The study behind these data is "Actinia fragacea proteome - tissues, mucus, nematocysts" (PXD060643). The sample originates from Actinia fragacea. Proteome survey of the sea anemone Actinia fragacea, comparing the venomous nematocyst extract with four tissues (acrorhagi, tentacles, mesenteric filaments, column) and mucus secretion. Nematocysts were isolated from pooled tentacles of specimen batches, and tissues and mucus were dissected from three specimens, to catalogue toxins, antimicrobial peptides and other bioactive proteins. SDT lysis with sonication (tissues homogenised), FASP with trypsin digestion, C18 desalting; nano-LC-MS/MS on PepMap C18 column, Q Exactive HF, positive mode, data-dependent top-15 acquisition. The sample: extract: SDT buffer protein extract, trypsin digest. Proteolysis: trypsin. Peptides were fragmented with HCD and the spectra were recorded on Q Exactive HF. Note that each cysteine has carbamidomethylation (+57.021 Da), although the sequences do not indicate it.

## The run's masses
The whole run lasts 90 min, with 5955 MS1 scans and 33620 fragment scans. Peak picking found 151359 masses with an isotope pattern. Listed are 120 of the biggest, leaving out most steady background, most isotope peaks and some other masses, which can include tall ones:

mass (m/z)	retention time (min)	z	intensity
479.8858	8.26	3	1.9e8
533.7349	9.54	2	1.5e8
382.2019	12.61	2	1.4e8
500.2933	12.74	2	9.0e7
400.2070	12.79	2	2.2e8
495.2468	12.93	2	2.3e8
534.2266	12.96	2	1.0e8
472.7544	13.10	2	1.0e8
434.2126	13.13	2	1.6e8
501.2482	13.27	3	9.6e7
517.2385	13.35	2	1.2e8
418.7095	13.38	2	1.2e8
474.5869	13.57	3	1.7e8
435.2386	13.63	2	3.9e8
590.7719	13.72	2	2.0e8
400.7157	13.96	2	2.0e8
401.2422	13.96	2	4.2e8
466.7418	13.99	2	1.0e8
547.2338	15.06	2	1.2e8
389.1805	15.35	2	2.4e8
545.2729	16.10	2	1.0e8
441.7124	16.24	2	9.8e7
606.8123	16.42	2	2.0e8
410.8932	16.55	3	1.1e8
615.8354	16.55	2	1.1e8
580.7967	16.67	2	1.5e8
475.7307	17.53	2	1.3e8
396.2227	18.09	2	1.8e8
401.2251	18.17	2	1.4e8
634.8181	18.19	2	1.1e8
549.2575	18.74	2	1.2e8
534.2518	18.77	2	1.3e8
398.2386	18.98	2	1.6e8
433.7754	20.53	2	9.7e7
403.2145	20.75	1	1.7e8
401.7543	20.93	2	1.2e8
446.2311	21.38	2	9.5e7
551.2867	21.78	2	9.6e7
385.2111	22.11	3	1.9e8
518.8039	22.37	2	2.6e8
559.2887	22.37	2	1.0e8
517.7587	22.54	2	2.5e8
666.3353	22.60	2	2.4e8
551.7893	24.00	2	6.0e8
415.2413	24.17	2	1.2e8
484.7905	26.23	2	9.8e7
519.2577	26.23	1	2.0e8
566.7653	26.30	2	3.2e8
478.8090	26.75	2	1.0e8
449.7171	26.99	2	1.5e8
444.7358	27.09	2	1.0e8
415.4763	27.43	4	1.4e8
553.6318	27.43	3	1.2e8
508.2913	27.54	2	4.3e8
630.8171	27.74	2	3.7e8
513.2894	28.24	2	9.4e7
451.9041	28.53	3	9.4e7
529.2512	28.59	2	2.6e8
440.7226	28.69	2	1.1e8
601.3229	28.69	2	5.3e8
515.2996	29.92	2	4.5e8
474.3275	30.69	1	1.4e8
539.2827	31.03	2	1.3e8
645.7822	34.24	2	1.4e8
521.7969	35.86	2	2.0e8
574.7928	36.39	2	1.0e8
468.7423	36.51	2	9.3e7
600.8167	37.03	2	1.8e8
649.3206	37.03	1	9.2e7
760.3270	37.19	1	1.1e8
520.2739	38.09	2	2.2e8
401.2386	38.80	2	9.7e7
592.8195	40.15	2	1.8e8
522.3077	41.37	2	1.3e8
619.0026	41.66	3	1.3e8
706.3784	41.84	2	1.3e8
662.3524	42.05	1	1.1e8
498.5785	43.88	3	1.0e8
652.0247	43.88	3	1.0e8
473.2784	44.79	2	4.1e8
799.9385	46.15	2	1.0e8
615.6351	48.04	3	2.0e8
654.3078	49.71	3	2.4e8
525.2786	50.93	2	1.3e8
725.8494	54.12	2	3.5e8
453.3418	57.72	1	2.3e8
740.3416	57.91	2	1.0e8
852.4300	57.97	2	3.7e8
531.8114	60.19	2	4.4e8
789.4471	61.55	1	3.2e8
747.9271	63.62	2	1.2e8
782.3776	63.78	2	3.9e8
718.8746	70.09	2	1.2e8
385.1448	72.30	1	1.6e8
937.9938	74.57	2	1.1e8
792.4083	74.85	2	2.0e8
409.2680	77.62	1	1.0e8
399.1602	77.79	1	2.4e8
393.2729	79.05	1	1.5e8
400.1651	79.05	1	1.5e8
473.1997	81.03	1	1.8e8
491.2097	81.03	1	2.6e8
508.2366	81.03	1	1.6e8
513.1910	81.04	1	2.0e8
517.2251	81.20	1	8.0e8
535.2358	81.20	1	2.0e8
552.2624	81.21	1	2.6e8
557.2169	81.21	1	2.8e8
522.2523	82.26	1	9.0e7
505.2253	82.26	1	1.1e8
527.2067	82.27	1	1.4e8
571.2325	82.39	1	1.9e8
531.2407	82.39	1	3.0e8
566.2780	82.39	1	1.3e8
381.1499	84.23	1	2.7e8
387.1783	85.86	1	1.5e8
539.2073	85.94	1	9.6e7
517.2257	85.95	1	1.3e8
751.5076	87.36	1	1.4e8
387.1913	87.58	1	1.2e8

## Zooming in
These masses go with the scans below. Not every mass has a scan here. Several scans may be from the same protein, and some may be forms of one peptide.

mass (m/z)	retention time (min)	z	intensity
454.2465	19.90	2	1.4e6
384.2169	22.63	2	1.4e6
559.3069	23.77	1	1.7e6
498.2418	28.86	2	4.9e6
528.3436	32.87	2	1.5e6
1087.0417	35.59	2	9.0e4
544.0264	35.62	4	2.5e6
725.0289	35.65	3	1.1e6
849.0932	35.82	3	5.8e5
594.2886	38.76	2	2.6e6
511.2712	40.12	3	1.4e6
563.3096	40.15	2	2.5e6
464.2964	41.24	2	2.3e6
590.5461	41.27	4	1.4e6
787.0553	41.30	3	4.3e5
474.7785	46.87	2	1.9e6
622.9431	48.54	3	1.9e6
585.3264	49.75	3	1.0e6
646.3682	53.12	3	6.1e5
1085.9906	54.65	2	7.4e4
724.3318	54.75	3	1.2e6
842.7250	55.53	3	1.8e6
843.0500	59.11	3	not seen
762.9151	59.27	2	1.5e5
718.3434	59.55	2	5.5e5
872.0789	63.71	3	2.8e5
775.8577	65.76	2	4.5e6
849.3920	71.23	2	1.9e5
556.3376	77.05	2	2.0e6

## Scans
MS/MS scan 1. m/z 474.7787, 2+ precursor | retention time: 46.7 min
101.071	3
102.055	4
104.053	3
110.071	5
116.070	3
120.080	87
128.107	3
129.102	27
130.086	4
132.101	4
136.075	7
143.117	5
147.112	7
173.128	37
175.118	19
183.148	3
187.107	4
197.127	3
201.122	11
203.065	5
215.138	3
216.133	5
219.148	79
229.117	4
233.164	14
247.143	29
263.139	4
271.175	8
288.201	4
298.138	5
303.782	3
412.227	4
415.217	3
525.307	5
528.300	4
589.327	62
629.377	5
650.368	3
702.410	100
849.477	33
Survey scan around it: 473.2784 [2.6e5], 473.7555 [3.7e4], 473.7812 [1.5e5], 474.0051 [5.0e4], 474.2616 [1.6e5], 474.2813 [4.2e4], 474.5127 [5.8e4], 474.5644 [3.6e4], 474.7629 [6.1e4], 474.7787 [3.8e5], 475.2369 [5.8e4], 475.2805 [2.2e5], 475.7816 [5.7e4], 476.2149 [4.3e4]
Annotated peaks: [(175.118, "y1"), (288.201, "y2"), (589.327, "y5"), (702.410, "y6"), (849.477, "y7"), (247.143, "b2"), (271.175, "y2-NH3"), (219.148, "a2"), (187.107, "internal-SV"), (201.122, "internal-ID-CO"), (203.065, "internal-DS"), (229.117, "internal-ID"), (415.217, "internal-IDSV"), (120.080, "immonium F")]
Putative peptide: VFIDSVIR (high, 85%)

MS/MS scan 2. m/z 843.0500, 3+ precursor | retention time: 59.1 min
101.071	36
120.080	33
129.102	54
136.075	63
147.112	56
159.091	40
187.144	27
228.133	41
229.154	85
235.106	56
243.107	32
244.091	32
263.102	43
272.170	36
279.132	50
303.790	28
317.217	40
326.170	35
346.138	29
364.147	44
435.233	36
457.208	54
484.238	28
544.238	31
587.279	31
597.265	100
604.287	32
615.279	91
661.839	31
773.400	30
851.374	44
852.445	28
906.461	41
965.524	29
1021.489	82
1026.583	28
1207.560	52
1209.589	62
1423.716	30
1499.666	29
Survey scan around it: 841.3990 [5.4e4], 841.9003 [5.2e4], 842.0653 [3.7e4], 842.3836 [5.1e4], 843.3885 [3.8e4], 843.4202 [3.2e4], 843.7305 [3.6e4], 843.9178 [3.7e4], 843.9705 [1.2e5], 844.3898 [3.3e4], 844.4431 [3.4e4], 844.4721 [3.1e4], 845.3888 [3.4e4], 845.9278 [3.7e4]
Annotated peaks: [(272.170, "y2"), (435.233, "y3"), (906.461, "y7"), (1021.489, "y8"), (1207.560, "y9"), (604.287, "y9 2+"), (1499.666, "y11"), (851.374, "y13 2+"), (228.133, "b2"), (101.071, "immonium Q"), (136.075, "immonium Y"), (159.091, "immonium W")]
Putative peptide: INQNNELAMYEWN[Deamidated]DDKLYPR (high, 90%)

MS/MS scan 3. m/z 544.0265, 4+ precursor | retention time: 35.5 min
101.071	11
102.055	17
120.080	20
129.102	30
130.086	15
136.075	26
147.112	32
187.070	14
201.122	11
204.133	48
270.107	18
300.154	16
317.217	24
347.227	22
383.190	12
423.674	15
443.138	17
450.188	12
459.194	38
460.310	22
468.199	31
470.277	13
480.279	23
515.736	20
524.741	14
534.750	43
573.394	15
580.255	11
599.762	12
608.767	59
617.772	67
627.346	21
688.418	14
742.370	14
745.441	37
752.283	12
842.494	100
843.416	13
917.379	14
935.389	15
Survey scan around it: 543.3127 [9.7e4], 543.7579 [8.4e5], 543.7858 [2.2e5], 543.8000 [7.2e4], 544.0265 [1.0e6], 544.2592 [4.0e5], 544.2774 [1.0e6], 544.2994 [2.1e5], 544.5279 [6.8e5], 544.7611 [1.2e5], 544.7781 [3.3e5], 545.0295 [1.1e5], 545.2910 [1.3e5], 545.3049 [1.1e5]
Annotated peaks: [(147.112, "y1"), (347.227, "y3"), (460.310, "y4"), (573.394, "y5"), (688.418, "y6"), (745.441, "y7"), (842.494, "y8"), (470.277, "y9 2+"), (935.389, "b9"), (468.199, "b9 2+"), (524.741, "b10 2+"), (617.772, "b12 2+"), (129.102, "y1-H2O"), (130.086, "y1-NH3"), (423.674, "b8-H2O 2+"), (917.379, "b9-H2O"), (459.194, "b9-H2O 2+"), (515.736, "b10-H2O 2+"), (580.255, "b11-H2O 2+"), (608.767, "b12-H2O 2+"), (102.055, "a1"), (187.070, "internal-EG"), (201.122, "internal-TV"), (270.107, "internal-PGD"), (300.154, "internal-LEG"), (383.190, "internal-PGDI")]
Putative peptide: ESNTGHHTALEGPPGDILTVK (very high, 99%)

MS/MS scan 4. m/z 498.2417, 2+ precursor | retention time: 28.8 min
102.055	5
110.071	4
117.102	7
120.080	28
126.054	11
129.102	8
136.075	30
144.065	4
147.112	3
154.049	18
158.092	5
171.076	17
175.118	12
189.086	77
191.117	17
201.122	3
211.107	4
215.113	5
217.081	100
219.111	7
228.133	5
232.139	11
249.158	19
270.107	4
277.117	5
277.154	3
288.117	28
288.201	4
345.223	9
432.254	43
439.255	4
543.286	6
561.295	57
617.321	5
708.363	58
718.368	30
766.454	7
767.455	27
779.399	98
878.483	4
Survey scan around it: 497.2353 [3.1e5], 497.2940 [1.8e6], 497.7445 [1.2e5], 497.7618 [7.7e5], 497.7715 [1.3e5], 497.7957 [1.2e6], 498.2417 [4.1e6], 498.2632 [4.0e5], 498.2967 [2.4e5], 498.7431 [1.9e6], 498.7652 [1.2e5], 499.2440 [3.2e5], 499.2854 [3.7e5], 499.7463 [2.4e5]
Annotated peaks: [(175.118, "y1"), (232.139, "y2"), (345.223, "y3"), (432.254, "y4"), (561.295, "y5"), (708.363, "y6"), (779.399, "y7"), (217.081, "b2"), (288.117, "b3"), (158.092, "y1-NH3"), (215.113, "y2-NH3"), (543.286, "y5-H2O"), (270.107, "b3-H2O"), (189.086, "a2"), (191.117, "internal-AF-CO"), (201.122, "internal-SL"), (219.111, "internal-AF"), (277.117, "internal-FE"), (102.055, "immonium E"), (120.080, "immonium F")]
Putative peptide: SEAFESLGR (very high, 99%)

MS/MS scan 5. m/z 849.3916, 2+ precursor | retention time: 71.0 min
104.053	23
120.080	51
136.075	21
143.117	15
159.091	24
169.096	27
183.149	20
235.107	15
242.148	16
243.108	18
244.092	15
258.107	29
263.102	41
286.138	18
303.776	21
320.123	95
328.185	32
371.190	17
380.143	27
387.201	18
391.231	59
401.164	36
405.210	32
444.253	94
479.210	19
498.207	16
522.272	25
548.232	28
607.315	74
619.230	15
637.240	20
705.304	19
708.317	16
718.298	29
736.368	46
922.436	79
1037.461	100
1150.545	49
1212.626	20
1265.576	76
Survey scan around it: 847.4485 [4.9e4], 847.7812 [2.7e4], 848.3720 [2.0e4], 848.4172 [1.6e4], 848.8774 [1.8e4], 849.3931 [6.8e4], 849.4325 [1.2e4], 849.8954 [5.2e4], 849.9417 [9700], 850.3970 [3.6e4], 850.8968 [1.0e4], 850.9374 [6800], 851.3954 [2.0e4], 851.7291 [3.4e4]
Annotated peaks: [(444.253, "y4"), (607.315, "y5"), (922.436, "y7"), (1037.461, "y8"), (1150.545, "y9"), (1265.576, "y10"), (263.102, "b2"), (320.123, "b3"), (548.232, "b5"), (235.107, "a2"), (169.096, "internal-PA"), (286.138, "internal-DGL"), (401.164, "internal-DGLD"), (120.080, "immonium F"), (136.075, "immonium Y"), (159.091, "immonium W")]
Putative peptide: FDGLDLDWEYPATR (very high, 99%)

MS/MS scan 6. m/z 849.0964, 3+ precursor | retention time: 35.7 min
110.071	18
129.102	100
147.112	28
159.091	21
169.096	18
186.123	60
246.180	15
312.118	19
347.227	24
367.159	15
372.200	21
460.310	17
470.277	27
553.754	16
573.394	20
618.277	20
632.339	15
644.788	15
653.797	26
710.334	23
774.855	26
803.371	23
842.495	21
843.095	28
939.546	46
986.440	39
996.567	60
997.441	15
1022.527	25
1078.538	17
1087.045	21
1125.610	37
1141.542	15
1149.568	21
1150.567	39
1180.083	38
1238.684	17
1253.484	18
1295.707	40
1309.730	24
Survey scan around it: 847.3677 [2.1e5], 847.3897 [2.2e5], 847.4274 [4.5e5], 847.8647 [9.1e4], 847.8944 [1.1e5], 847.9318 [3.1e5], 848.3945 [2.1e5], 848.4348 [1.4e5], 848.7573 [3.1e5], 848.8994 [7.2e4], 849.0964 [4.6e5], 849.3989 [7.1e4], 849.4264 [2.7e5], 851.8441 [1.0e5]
Annotated peaks: [(147.112, "y1"), (246.180, "y2"), (347.227, "y3"), (460.310, "y4"), (573.394, "y5"), (842.495, "y8"), (939.546, "y9"), (470.277, "y9 2+"), (996.567, "y10"), (1125.610, "y11"), (1238.684, "y12"), (1309.730, "y13"), (1022.527, "y20 2+"), (1087.045, "y21 2+"), (1180.083, "y22 2+"), (186.123, "b2"), (372.200, "b3"), (803.371, "b7"), (997.441, "b9"), (618.277, "b11 2+"), (653.797, "b12 2+"), (710.334, "b13 2+"), (774.855, "b14 2+"), (986.440, "b19 2+"), (129.102, "y1-H2O"), (1078.538, "y21-NH3 2+"), (169.096, "b2-NH3"), (644.788, "b12-H2O 2+"), (1141.542, "b22-NH3 2+"), (367.159, "internal-PPGD"), (110.071, "immonium H"), (159.091, "immonium W")]
Putative peptide: GKWESNTGHHTALEGPPGDILTVK at M+1 (very high, 99%)

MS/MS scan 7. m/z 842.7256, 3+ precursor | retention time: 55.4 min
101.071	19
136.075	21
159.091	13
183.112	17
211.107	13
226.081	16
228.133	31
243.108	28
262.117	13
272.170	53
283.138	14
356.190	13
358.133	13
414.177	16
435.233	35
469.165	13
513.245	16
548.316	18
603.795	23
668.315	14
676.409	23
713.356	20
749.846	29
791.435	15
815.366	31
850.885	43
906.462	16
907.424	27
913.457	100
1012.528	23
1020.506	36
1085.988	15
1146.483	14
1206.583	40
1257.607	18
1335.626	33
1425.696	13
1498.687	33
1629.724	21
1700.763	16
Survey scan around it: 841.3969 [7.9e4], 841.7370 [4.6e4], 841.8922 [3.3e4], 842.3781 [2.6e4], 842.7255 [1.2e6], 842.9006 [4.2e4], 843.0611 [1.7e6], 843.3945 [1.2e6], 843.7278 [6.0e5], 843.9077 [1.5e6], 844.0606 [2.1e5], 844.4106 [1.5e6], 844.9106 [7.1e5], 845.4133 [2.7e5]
Compared with scan 2, this peptide measures about 0.97 Da lighter. The peaks in common include scan 2's b2, y2, y3 and y7. Shifted by that mass, divided by the ion's charge: that scan's y8 to 1020.506, y9 to 1206.583, y9 2+ to 603.795, y11 to 1498.687, y13 2+ to 850.885.
Annotated peaks: [(272.170, "y2"), (435.233, "y3"), (548.316, "y4"), (676.409, "y5"), (791.435, "y6"), (906.462, "y7"), (1020.506, "y8"), (1206.583, "y9"), (603.795, "y9 2+"), (1335.626, "y10"), (668.315, "y10 2+"), (1498.687, "y11"), (749.846, "y11 2+"), (1629.724, "y12"), (815.366, "y12 2+"), (1700.763, "y13"), (850.885, "y13 2+"), (907.424, "y14 2+"), (1085.988, "y17 2+"), (228.133, "b2"), (356.190, "b3"), (211.107, "b2-NH3"), (243.108, "internal-NQ"), (358.133, "internal-NNE"), (101.071, "immonium Q"), (136.075, "immonium Y"), (159.091, "immonium W")]
Putative peptide: INQNNELAMYEWNDDKLYPR (very high, 99%)

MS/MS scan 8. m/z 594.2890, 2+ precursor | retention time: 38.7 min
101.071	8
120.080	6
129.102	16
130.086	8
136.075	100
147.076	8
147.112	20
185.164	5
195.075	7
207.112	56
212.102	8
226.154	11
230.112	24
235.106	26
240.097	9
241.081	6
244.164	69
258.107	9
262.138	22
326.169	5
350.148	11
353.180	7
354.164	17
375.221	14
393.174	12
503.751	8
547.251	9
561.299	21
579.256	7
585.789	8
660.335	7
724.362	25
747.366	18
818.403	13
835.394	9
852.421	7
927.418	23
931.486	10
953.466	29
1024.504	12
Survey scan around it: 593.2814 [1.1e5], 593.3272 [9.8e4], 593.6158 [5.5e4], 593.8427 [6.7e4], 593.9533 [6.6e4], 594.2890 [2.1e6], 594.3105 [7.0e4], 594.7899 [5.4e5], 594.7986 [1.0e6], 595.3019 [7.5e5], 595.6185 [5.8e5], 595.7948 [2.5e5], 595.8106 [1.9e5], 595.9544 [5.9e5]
Annotated peaks: [(147.112, "y1"), (262.138, "y2"), (375.221, "y3"), (561.299, "y4"), (724.362, "y5"), (852.421, "y6"), (953.466, "y7"), (1024.504, "y8"), (235.106, "b2"), (129.102, "y1-H2O"), (130.086, "y1-NH3"), (835.394, "y6-NH3"), (503.751, "y8-H2O 2+"), (207.112, "a2"), (212.102, "internal-TQ-H2O"), (230.112, "internal-TQ"), (350.148, "internal-YW"), (393.174, "internal-TQY"), (579.256, "internal-TQYW"), (101.071, "immonium Q"), (136.075, "immonium Y")]
Putative peptide: YATQYWIDK (very high, 99%)

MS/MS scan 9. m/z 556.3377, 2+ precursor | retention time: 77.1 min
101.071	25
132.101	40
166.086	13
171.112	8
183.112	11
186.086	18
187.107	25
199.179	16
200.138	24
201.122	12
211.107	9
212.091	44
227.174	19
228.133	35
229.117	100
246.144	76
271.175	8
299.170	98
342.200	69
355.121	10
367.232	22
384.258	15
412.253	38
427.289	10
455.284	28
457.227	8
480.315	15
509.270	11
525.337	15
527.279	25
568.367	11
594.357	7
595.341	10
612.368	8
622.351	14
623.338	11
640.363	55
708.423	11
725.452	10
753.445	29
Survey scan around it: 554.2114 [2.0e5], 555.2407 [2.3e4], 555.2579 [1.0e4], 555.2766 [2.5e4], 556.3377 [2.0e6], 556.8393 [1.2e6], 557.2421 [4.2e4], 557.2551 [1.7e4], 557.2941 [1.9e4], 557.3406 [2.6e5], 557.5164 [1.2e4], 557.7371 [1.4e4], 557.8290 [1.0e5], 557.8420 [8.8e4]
Annotated peaks: [(132.101, "y1"), (246.144, "y2"), (171.112, "b2"), (299.170, "b3"), (412.253, "b4"), (525.337, "b5"), (640.363, "b6"), (753.445, "b7"), (228.133, "y2-H2O"), (229.117, "y2-NH3"), (342.200, "y3-NH3"), (455.284, "y4-NH3"), (622.351, "b6-H2O"), (623.338, "b6-NH3"), (271.175, "a3"), (384.258, "a4"), (612.368, "a6"), (725.452, "a7"), (186.086, "internal-GQ"), (199.179, "internal-IL-CO"), (227.174, "internal-IL"), (101.071, "immonium Q")]
Putative peptide: IGQILDLINL (very high, 99%)

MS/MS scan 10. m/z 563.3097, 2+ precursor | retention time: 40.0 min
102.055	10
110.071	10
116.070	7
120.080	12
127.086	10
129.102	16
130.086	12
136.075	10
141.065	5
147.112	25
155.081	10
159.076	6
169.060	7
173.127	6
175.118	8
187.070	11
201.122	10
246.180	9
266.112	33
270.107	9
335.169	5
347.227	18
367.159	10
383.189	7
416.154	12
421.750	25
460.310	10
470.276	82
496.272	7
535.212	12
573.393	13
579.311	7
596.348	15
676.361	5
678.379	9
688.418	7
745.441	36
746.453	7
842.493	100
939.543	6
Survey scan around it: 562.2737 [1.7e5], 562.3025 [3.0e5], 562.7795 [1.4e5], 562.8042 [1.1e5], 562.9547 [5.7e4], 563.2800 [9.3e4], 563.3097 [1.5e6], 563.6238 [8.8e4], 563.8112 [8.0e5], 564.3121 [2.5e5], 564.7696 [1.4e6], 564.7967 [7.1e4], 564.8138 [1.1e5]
Against scan 3, this peptide measures about 1047.47 Da lighter. Shared peaks include that scan's y1, y3, y4, y5, y6, y7, y8 and y9 2+.
Annotated peaks: [(147.112, "y1"), (246.180, "y2"), (347.227, "y3"), (460.310, "y4"), (573.393, "y5"), (688.418, "y6"), (745.441, "y7"), (842.493, "y8"), (421.750, "y8 2+"), (939.543, "y9"), (470.276, "y9 2+"), (187.070, "b2"), (129.102, "y1-H2O"), (130.086, "y1-NH3"), (169.060, "b2-H2O"), (266.112, "b3-H2O"), (535.212, "b6-H2O"), (102.055, "a1"), (159.076, "a2"), (127.086, "internal-GP-CO"), (155.081, "internal-GP"), (173.127, "internal-TV-CO"), (201.122, "internal-TV"), (270.107, "internal-PGD"), (367.159, "internal-PPGD"), (383.189, "internal-PGDI"), (496.272, "internal-PGDIL")]
Putative peptide: EGPPGDILTVK (very high, 99%)

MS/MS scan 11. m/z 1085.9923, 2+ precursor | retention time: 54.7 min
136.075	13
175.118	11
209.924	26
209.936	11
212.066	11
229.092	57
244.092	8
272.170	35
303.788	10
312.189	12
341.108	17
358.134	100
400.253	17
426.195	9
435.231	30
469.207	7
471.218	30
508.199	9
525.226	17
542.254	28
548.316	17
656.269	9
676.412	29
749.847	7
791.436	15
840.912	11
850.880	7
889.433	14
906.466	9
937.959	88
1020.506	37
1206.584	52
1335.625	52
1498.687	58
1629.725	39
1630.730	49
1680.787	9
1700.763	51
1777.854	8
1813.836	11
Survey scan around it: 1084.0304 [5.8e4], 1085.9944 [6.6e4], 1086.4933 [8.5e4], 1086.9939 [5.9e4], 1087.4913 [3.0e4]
Compared with scan 7, this peptide measures about 355.18 Da lighter. Shared peaks include scan 7's y8, y9, y10, y11, y11 2+, y12, y13 and y13 2+.
Annotated peaks: [(175.118, "y1"), (272.170, "y2"), (435.231, "y3"), (548.316, "y4"), (676.412, "y5"), (791.436, "y6"), (906.466, "y7"), (1020.506, "y8"), (1206.584, "y9"), (1335.625, "y10"), (1498.687, "y11"), (749.847, "y11 2+"), (1629.725, "y12"), (1700.763, "y13"), (850.880, "y13 2+"), (1813.836, "y14"), (229.092, "b2"), (358.134, "b3"), (471.218, "b4"), (542.254, "b5"), (889.433, "y7-NH3"), (212.066, "b2-NH3"), (341.108, "b3-NH3"), (525.226, "b5-NH3"), (656.269, "b6-NH3"), (244.092, "internal-NE"), (136.075, "immonium Y"), (1630.730, "y12 isotope")]
Putative peptide: NNELAMYEWNDDKLYPR (very high, 99%)

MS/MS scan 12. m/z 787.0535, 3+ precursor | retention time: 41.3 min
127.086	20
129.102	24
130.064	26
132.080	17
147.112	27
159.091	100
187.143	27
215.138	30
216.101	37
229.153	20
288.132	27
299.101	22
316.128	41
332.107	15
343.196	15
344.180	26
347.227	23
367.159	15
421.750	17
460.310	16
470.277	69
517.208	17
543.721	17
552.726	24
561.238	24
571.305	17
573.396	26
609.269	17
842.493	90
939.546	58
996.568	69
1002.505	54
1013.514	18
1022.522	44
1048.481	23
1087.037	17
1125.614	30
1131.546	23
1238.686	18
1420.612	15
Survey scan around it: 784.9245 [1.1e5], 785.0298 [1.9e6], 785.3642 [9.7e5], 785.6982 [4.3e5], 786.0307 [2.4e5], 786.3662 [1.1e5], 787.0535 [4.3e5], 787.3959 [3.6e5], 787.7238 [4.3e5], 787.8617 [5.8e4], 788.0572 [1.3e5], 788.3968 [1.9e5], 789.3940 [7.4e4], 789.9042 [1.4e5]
Against scan 3, the neutral mass is about 186.06 Da heavier. Shared peaks include scan 3's y1, y3, y4, y5, y8 and y9 2+. Shifted by that mass, divided by the ion's charge: that scan's b9 2+ to 561.238 (b10 2+ here).
Annotated peaks: [(147.112, "y1"), (347.227, "y3"), (460.310, "y4"), (573.396, "y5"), (842.493, "y8"), (421.750, "y8 2+"), (939.546, "y9"), (470.277, "y9 2+"), (996.568, "y10"), (1125.614, "y11"), (1238.686, "y12"), (1022.522, "y20 2+"), (1087.037, "y21 2+"), (316.128, "b2"), (561.238, "b10 2+"), (1420.612, "b13"), (129.102, "y1-H2O"), (229.153, "y2-NH3"), (1013.514, "y20-H2O 2+"), (552.726, "b10-NH3 2+"), (609.269, "b11-NH3 2+"), (1048.481, "b20-H2O 2+"), (288.132, "a2"), (187.143, "internal-LT-CO"), (215.138, "internal-LT"), (367.159, "internal-PPGD"), (159.091, "immonium W")]
Putative peptide: WESNTGHHTALEGPPGDILTVK (high, 90%)

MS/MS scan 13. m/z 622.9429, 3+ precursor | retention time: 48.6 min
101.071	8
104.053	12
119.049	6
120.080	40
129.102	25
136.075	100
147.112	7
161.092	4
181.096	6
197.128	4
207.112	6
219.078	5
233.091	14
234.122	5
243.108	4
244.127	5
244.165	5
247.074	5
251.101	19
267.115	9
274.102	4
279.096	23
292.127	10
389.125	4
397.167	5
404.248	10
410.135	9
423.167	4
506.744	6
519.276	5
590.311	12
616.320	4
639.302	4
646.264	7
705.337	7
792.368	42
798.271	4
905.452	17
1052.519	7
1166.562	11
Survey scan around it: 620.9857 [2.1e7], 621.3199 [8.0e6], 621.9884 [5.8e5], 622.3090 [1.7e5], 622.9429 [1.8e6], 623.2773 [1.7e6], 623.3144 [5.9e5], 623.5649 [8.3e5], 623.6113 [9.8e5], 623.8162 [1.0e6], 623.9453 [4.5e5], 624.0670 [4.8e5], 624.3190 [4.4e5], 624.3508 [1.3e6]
Annotated peaks: [(147.112, "y1"), (404.248, "y3"), (519.276, "y4"), (590.311, "y5"), (705.337, "y6"), (792.368, "y7"), (905.452, "y8"), (1052.519, "y9"), (1166.562, "y10"), (279.096, "b2"), (410.135, "b3"), (129.102, "y1-H2O"), (639.302, "y11-NH3 2+"), (798.271, "b6-NH3"), (251.101, "a2"), (219.078, "internal-DM-CO"), (243.108, "internal-QN"), (244.127, "internal-DK"), (247.074, "internal-DM"), (274.102, "internal-SDA"), (292.127, "internal-YQ"), (389.125, "internal-SDAD"), (423.167, "internal-MYQ"), (101.071, "immonium Q"), (104.053, "immonium M"), (120.080, "immonium F"), (136.075, "immonium Y")]
Putative peptide: YDMYQNFISDADKEK (very high, 99%)

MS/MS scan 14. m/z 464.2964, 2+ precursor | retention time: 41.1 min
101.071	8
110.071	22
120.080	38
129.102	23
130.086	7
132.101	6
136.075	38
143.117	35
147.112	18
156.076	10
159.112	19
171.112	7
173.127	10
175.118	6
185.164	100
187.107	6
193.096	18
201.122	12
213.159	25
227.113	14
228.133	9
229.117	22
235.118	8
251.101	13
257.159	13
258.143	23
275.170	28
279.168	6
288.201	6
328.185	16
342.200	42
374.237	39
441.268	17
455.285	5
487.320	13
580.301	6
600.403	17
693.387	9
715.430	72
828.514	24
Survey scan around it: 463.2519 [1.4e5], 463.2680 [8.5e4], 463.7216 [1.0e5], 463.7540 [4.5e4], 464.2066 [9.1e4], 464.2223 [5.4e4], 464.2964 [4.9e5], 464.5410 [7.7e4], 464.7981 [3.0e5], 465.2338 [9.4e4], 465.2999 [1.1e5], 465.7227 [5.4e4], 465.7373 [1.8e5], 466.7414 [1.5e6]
Annotated peaks: [(147.112, "y1"), (275.170, "y2"), (374.237, "y3"), (487.320, "y4"), (600.403, "y5"), (715.430, "y6"), (828.514, "y7"), (213.159, "b2"), (328.185, "b3"), (441.268, "b4"), (129.102, "y1-H2O"), (130.086, "y1-NH3"), (257.159, "y2-H2O"), (258.143, "y2-NH3"), (185.164, "a2"), (455.285, "parent-H2O 2+"), (201.122, "internal-LD-CO"), (228.133, "internal-VQ"), (229.117, "internal-LD"), (342.200, "internal-LDL"), (101.071, "immonium Q")]
Putative peptide: VLDLIVQK (very high, 99%)

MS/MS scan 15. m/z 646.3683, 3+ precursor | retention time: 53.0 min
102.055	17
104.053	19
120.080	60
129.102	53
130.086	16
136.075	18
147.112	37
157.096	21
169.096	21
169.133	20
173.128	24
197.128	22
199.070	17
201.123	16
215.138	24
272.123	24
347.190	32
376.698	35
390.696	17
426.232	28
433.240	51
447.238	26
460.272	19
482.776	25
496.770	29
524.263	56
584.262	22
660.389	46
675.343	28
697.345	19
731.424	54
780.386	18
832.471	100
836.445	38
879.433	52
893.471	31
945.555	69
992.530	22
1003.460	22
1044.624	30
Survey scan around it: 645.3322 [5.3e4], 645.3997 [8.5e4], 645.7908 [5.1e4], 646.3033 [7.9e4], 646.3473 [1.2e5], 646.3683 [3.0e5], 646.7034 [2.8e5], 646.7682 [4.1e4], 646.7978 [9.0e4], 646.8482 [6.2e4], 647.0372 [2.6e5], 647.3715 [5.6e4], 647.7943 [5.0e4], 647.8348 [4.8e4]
Annotated peaks: [(147.112, "y1"), (347.190, "y3"), (460.272, "y4"), (660.389, "y6"), (731.424, "y7"), (832.471, "y8"), (945.555, "y9"), (1044.624, "y10"), (697.345, "b6"), (893.471, "b8"), (447.238, "b8 2+"), (992.530, "b9"), (496.770, "b9 2+"), (129.102, "y1-H2O"), (130.086, "y1-NH3"), (169.133, "internal-PV-CO"), (173.128, "internal-SI-CO"), (197.128, "internal-PV"), (201.123, "internal-SI"), (215.138, "internal-LT"), (584.262, "internal-PENKD"), (102.055, "immonium E")]
Putative peptide: IPENKDPVVLTASILAEK (very high, 99%)

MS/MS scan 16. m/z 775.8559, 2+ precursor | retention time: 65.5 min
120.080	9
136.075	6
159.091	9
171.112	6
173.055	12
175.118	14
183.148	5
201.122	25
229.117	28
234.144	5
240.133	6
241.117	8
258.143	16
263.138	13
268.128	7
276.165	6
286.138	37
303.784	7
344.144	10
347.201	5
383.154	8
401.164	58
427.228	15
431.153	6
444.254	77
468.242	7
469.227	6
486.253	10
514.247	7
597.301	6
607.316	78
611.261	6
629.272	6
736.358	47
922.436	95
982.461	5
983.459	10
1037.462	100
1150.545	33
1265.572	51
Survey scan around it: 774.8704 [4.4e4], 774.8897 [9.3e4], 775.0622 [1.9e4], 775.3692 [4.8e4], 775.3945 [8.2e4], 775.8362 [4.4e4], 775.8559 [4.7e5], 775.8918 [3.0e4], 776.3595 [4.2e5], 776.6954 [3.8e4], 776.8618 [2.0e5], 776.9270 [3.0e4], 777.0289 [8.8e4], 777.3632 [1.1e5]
Relative to scan 5, the neutral mass is about 147.07 Da lighter. Recurring here: scan 5's y4, y5, y7, y8, y9 and y10. Shifted by that mass: that scan's b3 to 173.055 (b2 here), b5 to 401.164 (b4 here).
Annotated peaks: [(175.118, "y1"), (276.165, "y2"), (347.201, "y3"), (444.254, "y4"), (607.316, "y5"), (736.358, "y6"), (922.436, "y7"), (1037.462, "y8"), (1150.545, "y9"), (1265.572, "y10"), (173.055, "b2"), (286.138, "b3"), (401.164, "b4"), (514.247, "b5"), (629.272, "b6"), (427.228, "y4-NH3"), (268.128, "b3-H2O"), (383.154, "b4-H2O"), (611.261, "b6-H2O"), (258.143, "a3"), (486.253, "a5"), (171.112, "internal-GL"), (201.122, "internal-LD-CO"), (229.117, "internal-LD"), (344.144, "internal-DLD"), (431.153, "internal-DWE"), (136.075, "immonium Y"), (159.091, "immonium W")]
Putative peptide: DGLDLDWEYPATR (very high, 99%)

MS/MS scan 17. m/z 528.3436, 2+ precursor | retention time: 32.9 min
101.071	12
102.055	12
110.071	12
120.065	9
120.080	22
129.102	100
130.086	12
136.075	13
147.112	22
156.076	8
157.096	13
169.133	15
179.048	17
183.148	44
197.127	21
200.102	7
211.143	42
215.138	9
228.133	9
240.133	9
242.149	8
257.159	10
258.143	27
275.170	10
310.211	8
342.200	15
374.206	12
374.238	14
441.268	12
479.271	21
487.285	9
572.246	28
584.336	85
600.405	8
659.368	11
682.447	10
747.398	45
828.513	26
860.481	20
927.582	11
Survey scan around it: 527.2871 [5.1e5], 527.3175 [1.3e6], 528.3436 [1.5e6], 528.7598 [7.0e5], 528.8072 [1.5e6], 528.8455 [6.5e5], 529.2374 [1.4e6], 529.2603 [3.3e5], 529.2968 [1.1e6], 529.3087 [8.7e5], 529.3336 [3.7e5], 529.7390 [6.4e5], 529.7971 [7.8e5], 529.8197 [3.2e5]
Against scan 14, the neutral mass is about 128.09 Da heavier. Shared peaks include scan 14's y1, y2, y3, y5 and y7.
Annotated peaks: [(147.112, "y1"), (275.170, "y2"), (374.238, "y3"), (600.405, "y5"), (828.513, "y7"), (927.582, "y8"), (682.447, "b6"), (129.102, "y1-H2O"), (130.086, "y1-NH3"), (257.159, "y2-H2O"), (258.143, "y2-NH3"), (211.143, "b2-NH3"), (342.200, "internal-LDL"), (441.268, "internal-VLDL"), (101.071, "immonium Q")]
Putative peptide: KVLDLIVQK (very high, 99%)

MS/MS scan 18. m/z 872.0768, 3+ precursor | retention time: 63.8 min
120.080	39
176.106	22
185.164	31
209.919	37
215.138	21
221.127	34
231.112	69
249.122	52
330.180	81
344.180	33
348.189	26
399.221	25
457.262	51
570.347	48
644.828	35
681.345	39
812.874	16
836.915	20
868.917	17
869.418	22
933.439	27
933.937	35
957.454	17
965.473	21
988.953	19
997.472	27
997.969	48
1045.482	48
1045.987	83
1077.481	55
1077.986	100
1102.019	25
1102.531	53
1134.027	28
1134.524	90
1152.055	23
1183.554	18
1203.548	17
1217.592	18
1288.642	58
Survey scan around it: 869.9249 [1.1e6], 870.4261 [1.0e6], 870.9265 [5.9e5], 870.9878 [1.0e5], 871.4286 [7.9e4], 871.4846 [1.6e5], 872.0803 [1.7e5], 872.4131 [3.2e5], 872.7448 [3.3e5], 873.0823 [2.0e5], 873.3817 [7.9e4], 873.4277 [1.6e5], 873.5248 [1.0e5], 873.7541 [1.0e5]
Annotated peaks: [(330.180, "y6 2+"), (681.345, "y13 2+"), (868.917, "y16 2+"), (933.439, "y17 2+"), (997.472, "y18 2+"), (1077.481, "y19 2+"), (1134.027, "y20 2+"), (1183.554, "y21 2+"), (249.122, "b2"), (348.189, "b3"), (836.915, "y16-CH4SO 2+"), (965.473, "y18-CH4SO 2+"), (988.953, "y18-NH3 2+"), (1045.482, "y19-CH4SO 2+"), (1102.019, "y20-CH4SO 2+"), (231.112, "b2-H2O"), (221.127, "a2"), (120.080, "immonium F"), (869.418, "y16 2+ isotope"), (933.937, "y17 2+ isotope"), (997.969, "y18 2+ isotope"), (1045.987, "y19-CH4SO 2+ isotope"), (1077.986, "y19 2+ isotope")]
Putative peptide: FTVLCQELM[Oxidation]N[Deamidated]AFVAEGQSSGRPR (low, 45%) or FTVLCQELMN[Deamidated]AFVAEGQSSGRP[Oxidation]R (very low, 10%)

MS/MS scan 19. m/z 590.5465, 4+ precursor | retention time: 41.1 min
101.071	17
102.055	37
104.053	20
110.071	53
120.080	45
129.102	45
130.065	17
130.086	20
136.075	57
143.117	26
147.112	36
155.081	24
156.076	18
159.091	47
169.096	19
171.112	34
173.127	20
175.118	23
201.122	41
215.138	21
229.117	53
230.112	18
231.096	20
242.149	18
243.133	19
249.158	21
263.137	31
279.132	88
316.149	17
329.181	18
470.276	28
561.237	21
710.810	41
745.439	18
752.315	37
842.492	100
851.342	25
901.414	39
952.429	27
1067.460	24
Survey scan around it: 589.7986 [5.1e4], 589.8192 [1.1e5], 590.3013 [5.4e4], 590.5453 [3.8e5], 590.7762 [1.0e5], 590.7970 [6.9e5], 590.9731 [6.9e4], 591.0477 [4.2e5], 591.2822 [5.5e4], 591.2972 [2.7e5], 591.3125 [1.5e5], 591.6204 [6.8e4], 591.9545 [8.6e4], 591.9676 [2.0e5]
The same neutral mass as scan 12, in a different charge state and at about the same time. The peaks in common include that scan's b10 2+, y1, y8 and y9 2+.
Annotated peaks: [(147.112, "y1"), (745.439, "y7"), (842.492, "y8"), (470.276, "y9 2+"), (561.237, "b10 2+"), (710.810, "b13 2+"), (129.102, "y1-H2O"), (130.086, "y1-NH3"), (102.055, "immonium E"), (110.071, "immonium H"), (159.091, "immonium W")]
Putative peptide: WESNTGHHTALEGPPGDILTVK (low, 60%)

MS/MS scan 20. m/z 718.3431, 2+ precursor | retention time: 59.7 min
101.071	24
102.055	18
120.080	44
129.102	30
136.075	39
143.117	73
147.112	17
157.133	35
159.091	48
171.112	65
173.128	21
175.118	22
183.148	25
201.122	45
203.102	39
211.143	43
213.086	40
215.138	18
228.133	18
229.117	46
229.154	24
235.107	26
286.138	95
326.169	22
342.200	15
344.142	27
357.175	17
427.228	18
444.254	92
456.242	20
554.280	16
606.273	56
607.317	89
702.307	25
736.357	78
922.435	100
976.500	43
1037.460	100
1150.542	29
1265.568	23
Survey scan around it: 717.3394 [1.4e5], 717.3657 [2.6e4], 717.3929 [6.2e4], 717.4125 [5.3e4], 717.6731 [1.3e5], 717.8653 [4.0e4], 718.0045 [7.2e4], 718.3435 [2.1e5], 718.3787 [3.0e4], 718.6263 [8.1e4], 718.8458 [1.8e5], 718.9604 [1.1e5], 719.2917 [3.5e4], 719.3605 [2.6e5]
Against scan 16, the neutral mass is about 115.03 Da lighter. Recurring here: that scan's y1, y4, y5, y6, y7, y8, y9 and y10. Shifted by that mass: that scan's b3 to 171.112 (b2 here), b4 to 286.138 (b3 here).
Annotated peaks: [(175.118, "y1"), (444.254, "y4"), (607.317, "y5"), (736.357, "y6"), (922.435, "y7"), (1037.460, "y8"), (1150.542, "y9"), (1265.568, "y10"), (171.112, "b2"), (286.138, "b3"), (427.228, "y4-NH3"), (143.117, "a2"), (201.122, "internal-LD-CO"), (229.117, "internal-LD"), (342.200, "internal-LDL"), (344.142, "internal-DLD"), (102.055, "immonium E"), (136.075, "immonium Y"), (159.091, "immonium W")]
Putative peptide: GLDLDWEYPATR (very high, 99%)

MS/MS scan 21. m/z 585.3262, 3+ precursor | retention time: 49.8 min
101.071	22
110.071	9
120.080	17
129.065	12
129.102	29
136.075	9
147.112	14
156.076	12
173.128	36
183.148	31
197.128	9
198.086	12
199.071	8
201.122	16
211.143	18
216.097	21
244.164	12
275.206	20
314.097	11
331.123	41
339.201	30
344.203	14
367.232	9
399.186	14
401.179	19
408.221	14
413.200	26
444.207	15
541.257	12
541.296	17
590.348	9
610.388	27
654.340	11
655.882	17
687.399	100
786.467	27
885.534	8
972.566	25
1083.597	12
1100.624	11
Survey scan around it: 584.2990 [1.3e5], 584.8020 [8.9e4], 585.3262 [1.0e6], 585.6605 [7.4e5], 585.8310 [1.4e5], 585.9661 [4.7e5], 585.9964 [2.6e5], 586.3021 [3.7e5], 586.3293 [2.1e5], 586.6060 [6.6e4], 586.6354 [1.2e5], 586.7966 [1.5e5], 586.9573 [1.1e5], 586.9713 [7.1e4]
Annotated peaks: [(147.112, "y1"), (275.206, "y2"), (590.348, "y5"), (687.399, "y6"), (344.203, "y6 2+"), (786.467, "y7"), (885.534, "y8"), (972.566, "y9"), (1100.624, "y10"), (655.882, "y12 2+"), (216.097, "b2"), (331.123, "b3"), (444.207, "b4"), (541.257, "b5"), (654.340, "b6"), (129.102, "y1-H2O"), (1083.597, "y10-NH3"), (198.086, "b2-H2O"), (199.071, "b2-NH3"), (314.097, "b3-NH3"), (173.128, "internal-SL-CO"), (183.148, "internal-LP-CO"), (197.128, "internal-VP"), (201.122, "internal-SL"), (211.143, "internal-LP"), (339.201, "internal-PIQ"), (413.200, "internal-PSLD"), (541.296, "internal-PSLDK"), (101.071, "immonium Q")]
Putative peptide: TNDLPIQSVVPSLDKK (very high, 99%)

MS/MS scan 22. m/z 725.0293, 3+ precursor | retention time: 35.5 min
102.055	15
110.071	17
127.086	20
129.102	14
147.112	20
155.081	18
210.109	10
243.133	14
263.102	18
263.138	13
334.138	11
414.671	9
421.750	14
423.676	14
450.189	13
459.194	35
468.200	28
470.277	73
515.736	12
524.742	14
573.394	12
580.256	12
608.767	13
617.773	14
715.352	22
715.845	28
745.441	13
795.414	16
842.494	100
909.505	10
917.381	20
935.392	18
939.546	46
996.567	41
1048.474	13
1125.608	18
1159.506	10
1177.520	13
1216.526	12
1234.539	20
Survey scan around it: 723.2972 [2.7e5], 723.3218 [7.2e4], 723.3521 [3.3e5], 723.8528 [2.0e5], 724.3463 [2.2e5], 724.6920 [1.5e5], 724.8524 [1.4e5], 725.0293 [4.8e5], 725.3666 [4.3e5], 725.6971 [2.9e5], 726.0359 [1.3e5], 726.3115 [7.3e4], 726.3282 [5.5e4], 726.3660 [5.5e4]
The same neutral mass as scan 3, at another charge and at about the same time. Recurring here: that scan's b9 2+, b10 2+, b12 2+, y1, y5, y7, y8 and y9 2+.
Annotated peaks: [(147.112, "y1"), (573.394, "y5"), (745.441, "y7"), (842.494, "y8"), (421.750, "y8 2+"), (939.546, "y9"), (470.277, "y9 2+"), (996.567, "y10"), (1125.608, "y11"), (935.392, "b9"), (468.200, "b9 2+"), (1048.474, "b10"), (524.742, "b10 2+"), (1177.520, "b11"), (1234.539, "b12"), (617.773, "b12 2+"), (129.102, "y1-H2O"), (423.676, "b8-H2O 2+"), (917.381, "b9-H2O"), (459.194, "b9-H2O 2+"), (515.736, "b10-H2O 2+"), (1159.506, "b11-H2O"), (580.256, "b11-H2O 2+"), (1216.526, "b12-H2O"), (608.767, "b12-H2O 2+"), (102.055, "a1"), (127.086, "internal-GP-CO"), (155.081, "internal-GP"), (243.133, "internal-LE"), (110.071, "immonium H")]
Putative peptide: ESNTGHHTALEGPPGDILTVK (high, 90%)

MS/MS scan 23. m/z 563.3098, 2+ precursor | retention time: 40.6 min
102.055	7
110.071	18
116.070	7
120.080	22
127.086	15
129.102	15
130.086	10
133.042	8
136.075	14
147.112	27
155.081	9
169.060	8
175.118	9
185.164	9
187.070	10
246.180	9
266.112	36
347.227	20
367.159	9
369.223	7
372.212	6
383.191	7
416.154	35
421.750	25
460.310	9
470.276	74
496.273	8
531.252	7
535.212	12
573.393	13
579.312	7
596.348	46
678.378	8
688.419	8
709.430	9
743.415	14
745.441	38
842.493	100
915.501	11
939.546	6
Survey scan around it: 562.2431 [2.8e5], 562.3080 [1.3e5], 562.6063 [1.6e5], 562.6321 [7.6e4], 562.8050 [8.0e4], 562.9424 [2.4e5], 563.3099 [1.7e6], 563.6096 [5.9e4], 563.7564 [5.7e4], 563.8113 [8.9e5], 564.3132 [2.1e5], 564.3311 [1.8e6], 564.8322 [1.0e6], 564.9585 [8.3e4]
The same precursor as scan 10. Shared peaks include scan 10's y4, y5, y6, y7, y8, y8 2+, y9 and y9 2+.
Annotated peaks: [(147.112, "y1"), (246.180, "y2"), (347.227, "y3"), (460.310, "y4"), (573.393, "y5"), (688.419, "y6"), (745.441, "y7"), (842.493, "y8"), (421.750, "y8 2+"), (939.546, "y9"), (470.276, "y9 2+"), (187.070, "b2"), (129.102, "y1-H2O"), (130.086, "y1-NH3"), (169.060, "b2-H2O"), (266.112, "b3-H2O"), (535.212, "b6-H2O"), (102.055, "a1"), (127.086, "internal-GP-CO"), (155.081, "internal-GP"), (367.159, "internal-PPGD"), (383.191, "internal-PGDI"), (496.273, "internal-PGDIL")]
Putative peptide: EGPPGDILTVK (very high, 99%)

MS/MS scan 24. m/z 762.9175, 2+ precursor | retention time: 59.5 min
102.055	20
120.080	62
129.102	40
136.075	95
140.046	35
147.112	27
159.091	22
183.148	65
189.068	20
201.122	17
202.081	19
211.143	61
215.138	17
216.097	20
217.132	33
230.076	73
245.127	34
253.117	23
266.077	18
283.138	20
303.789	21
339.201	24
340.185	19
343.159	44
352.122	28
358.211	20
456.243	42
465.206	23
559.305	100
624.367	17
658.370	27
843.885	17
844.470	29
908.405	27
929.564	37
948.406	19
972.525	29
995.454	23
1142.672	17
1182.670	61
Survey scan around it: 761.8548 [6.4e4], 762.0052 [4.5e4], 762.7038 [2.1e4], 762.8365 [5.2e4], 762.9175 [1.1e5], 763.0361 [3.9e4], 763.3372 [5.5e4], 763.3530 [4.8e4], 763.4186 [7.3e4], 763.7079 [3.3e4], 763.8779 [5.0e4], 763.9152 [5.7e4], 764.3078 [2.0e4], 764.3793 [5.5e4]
Annotated peaks: [(147.112, "y1"), (559.305, "y5"), (658.370, "y6"), (844.470, "y8"), (972.525, "y9"), (1182.670, "y11"), (230.076, "b2"), (343.159, "b3"), (129.102, "y1-H2O"), (202.081, "a2"), (339.201, "internal-PIQ"), (624.367, "internal-PIQSVV")]
Putative peptide: NDLPIQSVVPSLDK (very high, 99%)

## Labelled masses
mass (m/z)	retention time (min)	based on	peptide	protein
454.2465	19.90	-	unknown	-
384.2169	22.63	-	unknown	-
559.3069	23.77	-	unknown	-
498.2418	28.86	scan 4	SEAFESLGR	Heat shock 70 kDa protein 4-like isoform X1 (A0A6P8I4K5)
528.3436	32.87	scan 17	KVLDLIVQK	Heat shock 70 kDa protein 4-like isoform X1 (A0A6P8I4K5)
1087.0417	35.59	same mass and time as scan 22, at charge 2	ESNTGHHTALEGPPGDILTVK	Chitinase-3-like protein 1 (A0A6P8H3L0)
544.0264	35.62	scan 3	ESNTGHHTALEGPPGDILTVK	Chitinase-3-like protein 1 (A0A6P8H3L0)
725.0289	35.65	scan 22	ESNTGHHTALEGPPGDILTVK	Chitinase-3-like protein 1 (A0A6P8H3L0)
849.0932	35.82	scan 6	GKWESNTGHHTALEGPPGDILTVK at M+1	Chitinase-3-like protein 1 (A0A6P8H3L0)
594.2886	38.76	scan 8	YATQYWIDK	Chitinase-3-like protein 1 (A0A6P8H3L0)
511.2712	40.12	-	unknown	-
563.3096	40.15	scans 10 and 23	EGPPGDILTVK	Chitinase-3-like protein 1 (A0A6P8H3L0)
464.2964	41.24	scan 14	VLDLIVQK	Heat shock 70 kDa protein 4-like isoform X1 (A0A6P8I4K5)
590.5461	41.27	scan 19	WESNTGHHTALEGPPGDILTVK (uncertain)	Chitinase-3-like protein 1 (A0A6P8H3L0), if the peptide is right
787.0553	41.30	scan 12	WESNTGHHTALEGPPGDILTVK	Chitinase-3-like protein 1 (A0A6P8H3L0)
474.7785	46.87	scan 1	VFIDSVIR	Chitinase-3-like protein 1 (A0A6P8H3L0)
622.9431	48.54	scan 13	YDMYQNFISDADKEK	Heat shock 70 kDa protein 4-like isoform X1 (A0A6P8I4K5)
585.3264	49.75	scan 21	TNDLPIQSVVPSLDKK	Heat shock 70 kDa protein 4-like isoform X1 (A0A6P8I4K5)
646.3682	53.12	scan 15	IPENKDPVVLTASILAEK	Heat shock 70 kDa protein 4-like isoform X1 (A0A6P8I4K5)
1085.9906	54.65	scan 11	NNELAMYEWNDDKLYPR	Chitinase-3-like protein 1 (A0A6P8H3L0)
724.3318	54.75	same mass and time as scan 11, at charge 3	NNELAMYEWNDDKLYPR	Chitinase-3-like protein 1 (A0A6P8H3L0)
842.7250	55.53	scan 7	INQNNELAMYEWNDDKLYPR	Chitinase-3-like protein 1 (A0A6P8H3L0)
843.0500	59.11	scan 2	INQNNELAMYEWN[Deamidated]DDKLYPR	Chitinase-3-like protein 1 (A0A6P8H3L0)
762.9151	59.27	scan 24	NDLPIQSVVPSLDK	Heat shock 70 kDa protein 4-like isoform X1 (A0A6P8I4K5)
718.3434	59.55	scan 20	GLDLDWEYPATR	Chitinase-3-like protein 1 (A0A6P8H3L0)
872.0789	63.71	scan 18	FTVLCQELM[Oxidation]N[Deamidated]AFVAEGQSSGRPR (only a guess)	Chitinase-3-like protein 1 (A0A6P8H3L0), if the peptide is right
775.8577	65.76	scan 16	DGLDLDWEYPATR	Chitinase-3-like protein 1 (A0A6P8H3L0)
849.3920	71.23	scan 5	FDGLDLDWEYPATR	Chitinase-3-like protein 1 (A0A6P8H3L0)
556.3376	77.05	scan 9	IGQILDLINL	Chitinase-3-like protein 1 (A0A6P8H3L0)

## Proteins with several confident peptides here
- Scans 1, 2, 3, 5, 6, 7, 8, 9, 10, 11, 12, 16, 20, 22 and 23: 12 peptides of Chitinase-3-like protein 1 (LOC116288313, A0A6P8H3L0, Actinia tenebrosa). These scans cover residues 58-77, 118-125, 132-145, 201-210 and 217-249 of its 471 residues. Scans 18 and 19 may belong here too.
- Scans 4, 13, 14, 15, 17, 21 and 24: 7 peptides of Heat shock 70 kDa protein 4-like isoform X1 (LOC116299018, A0A6P8I4K5, Actinia tenebrosa). These scans cover residues 579-594, 635-649, 698-706, 713-721 and 757-774 of its 843 residues.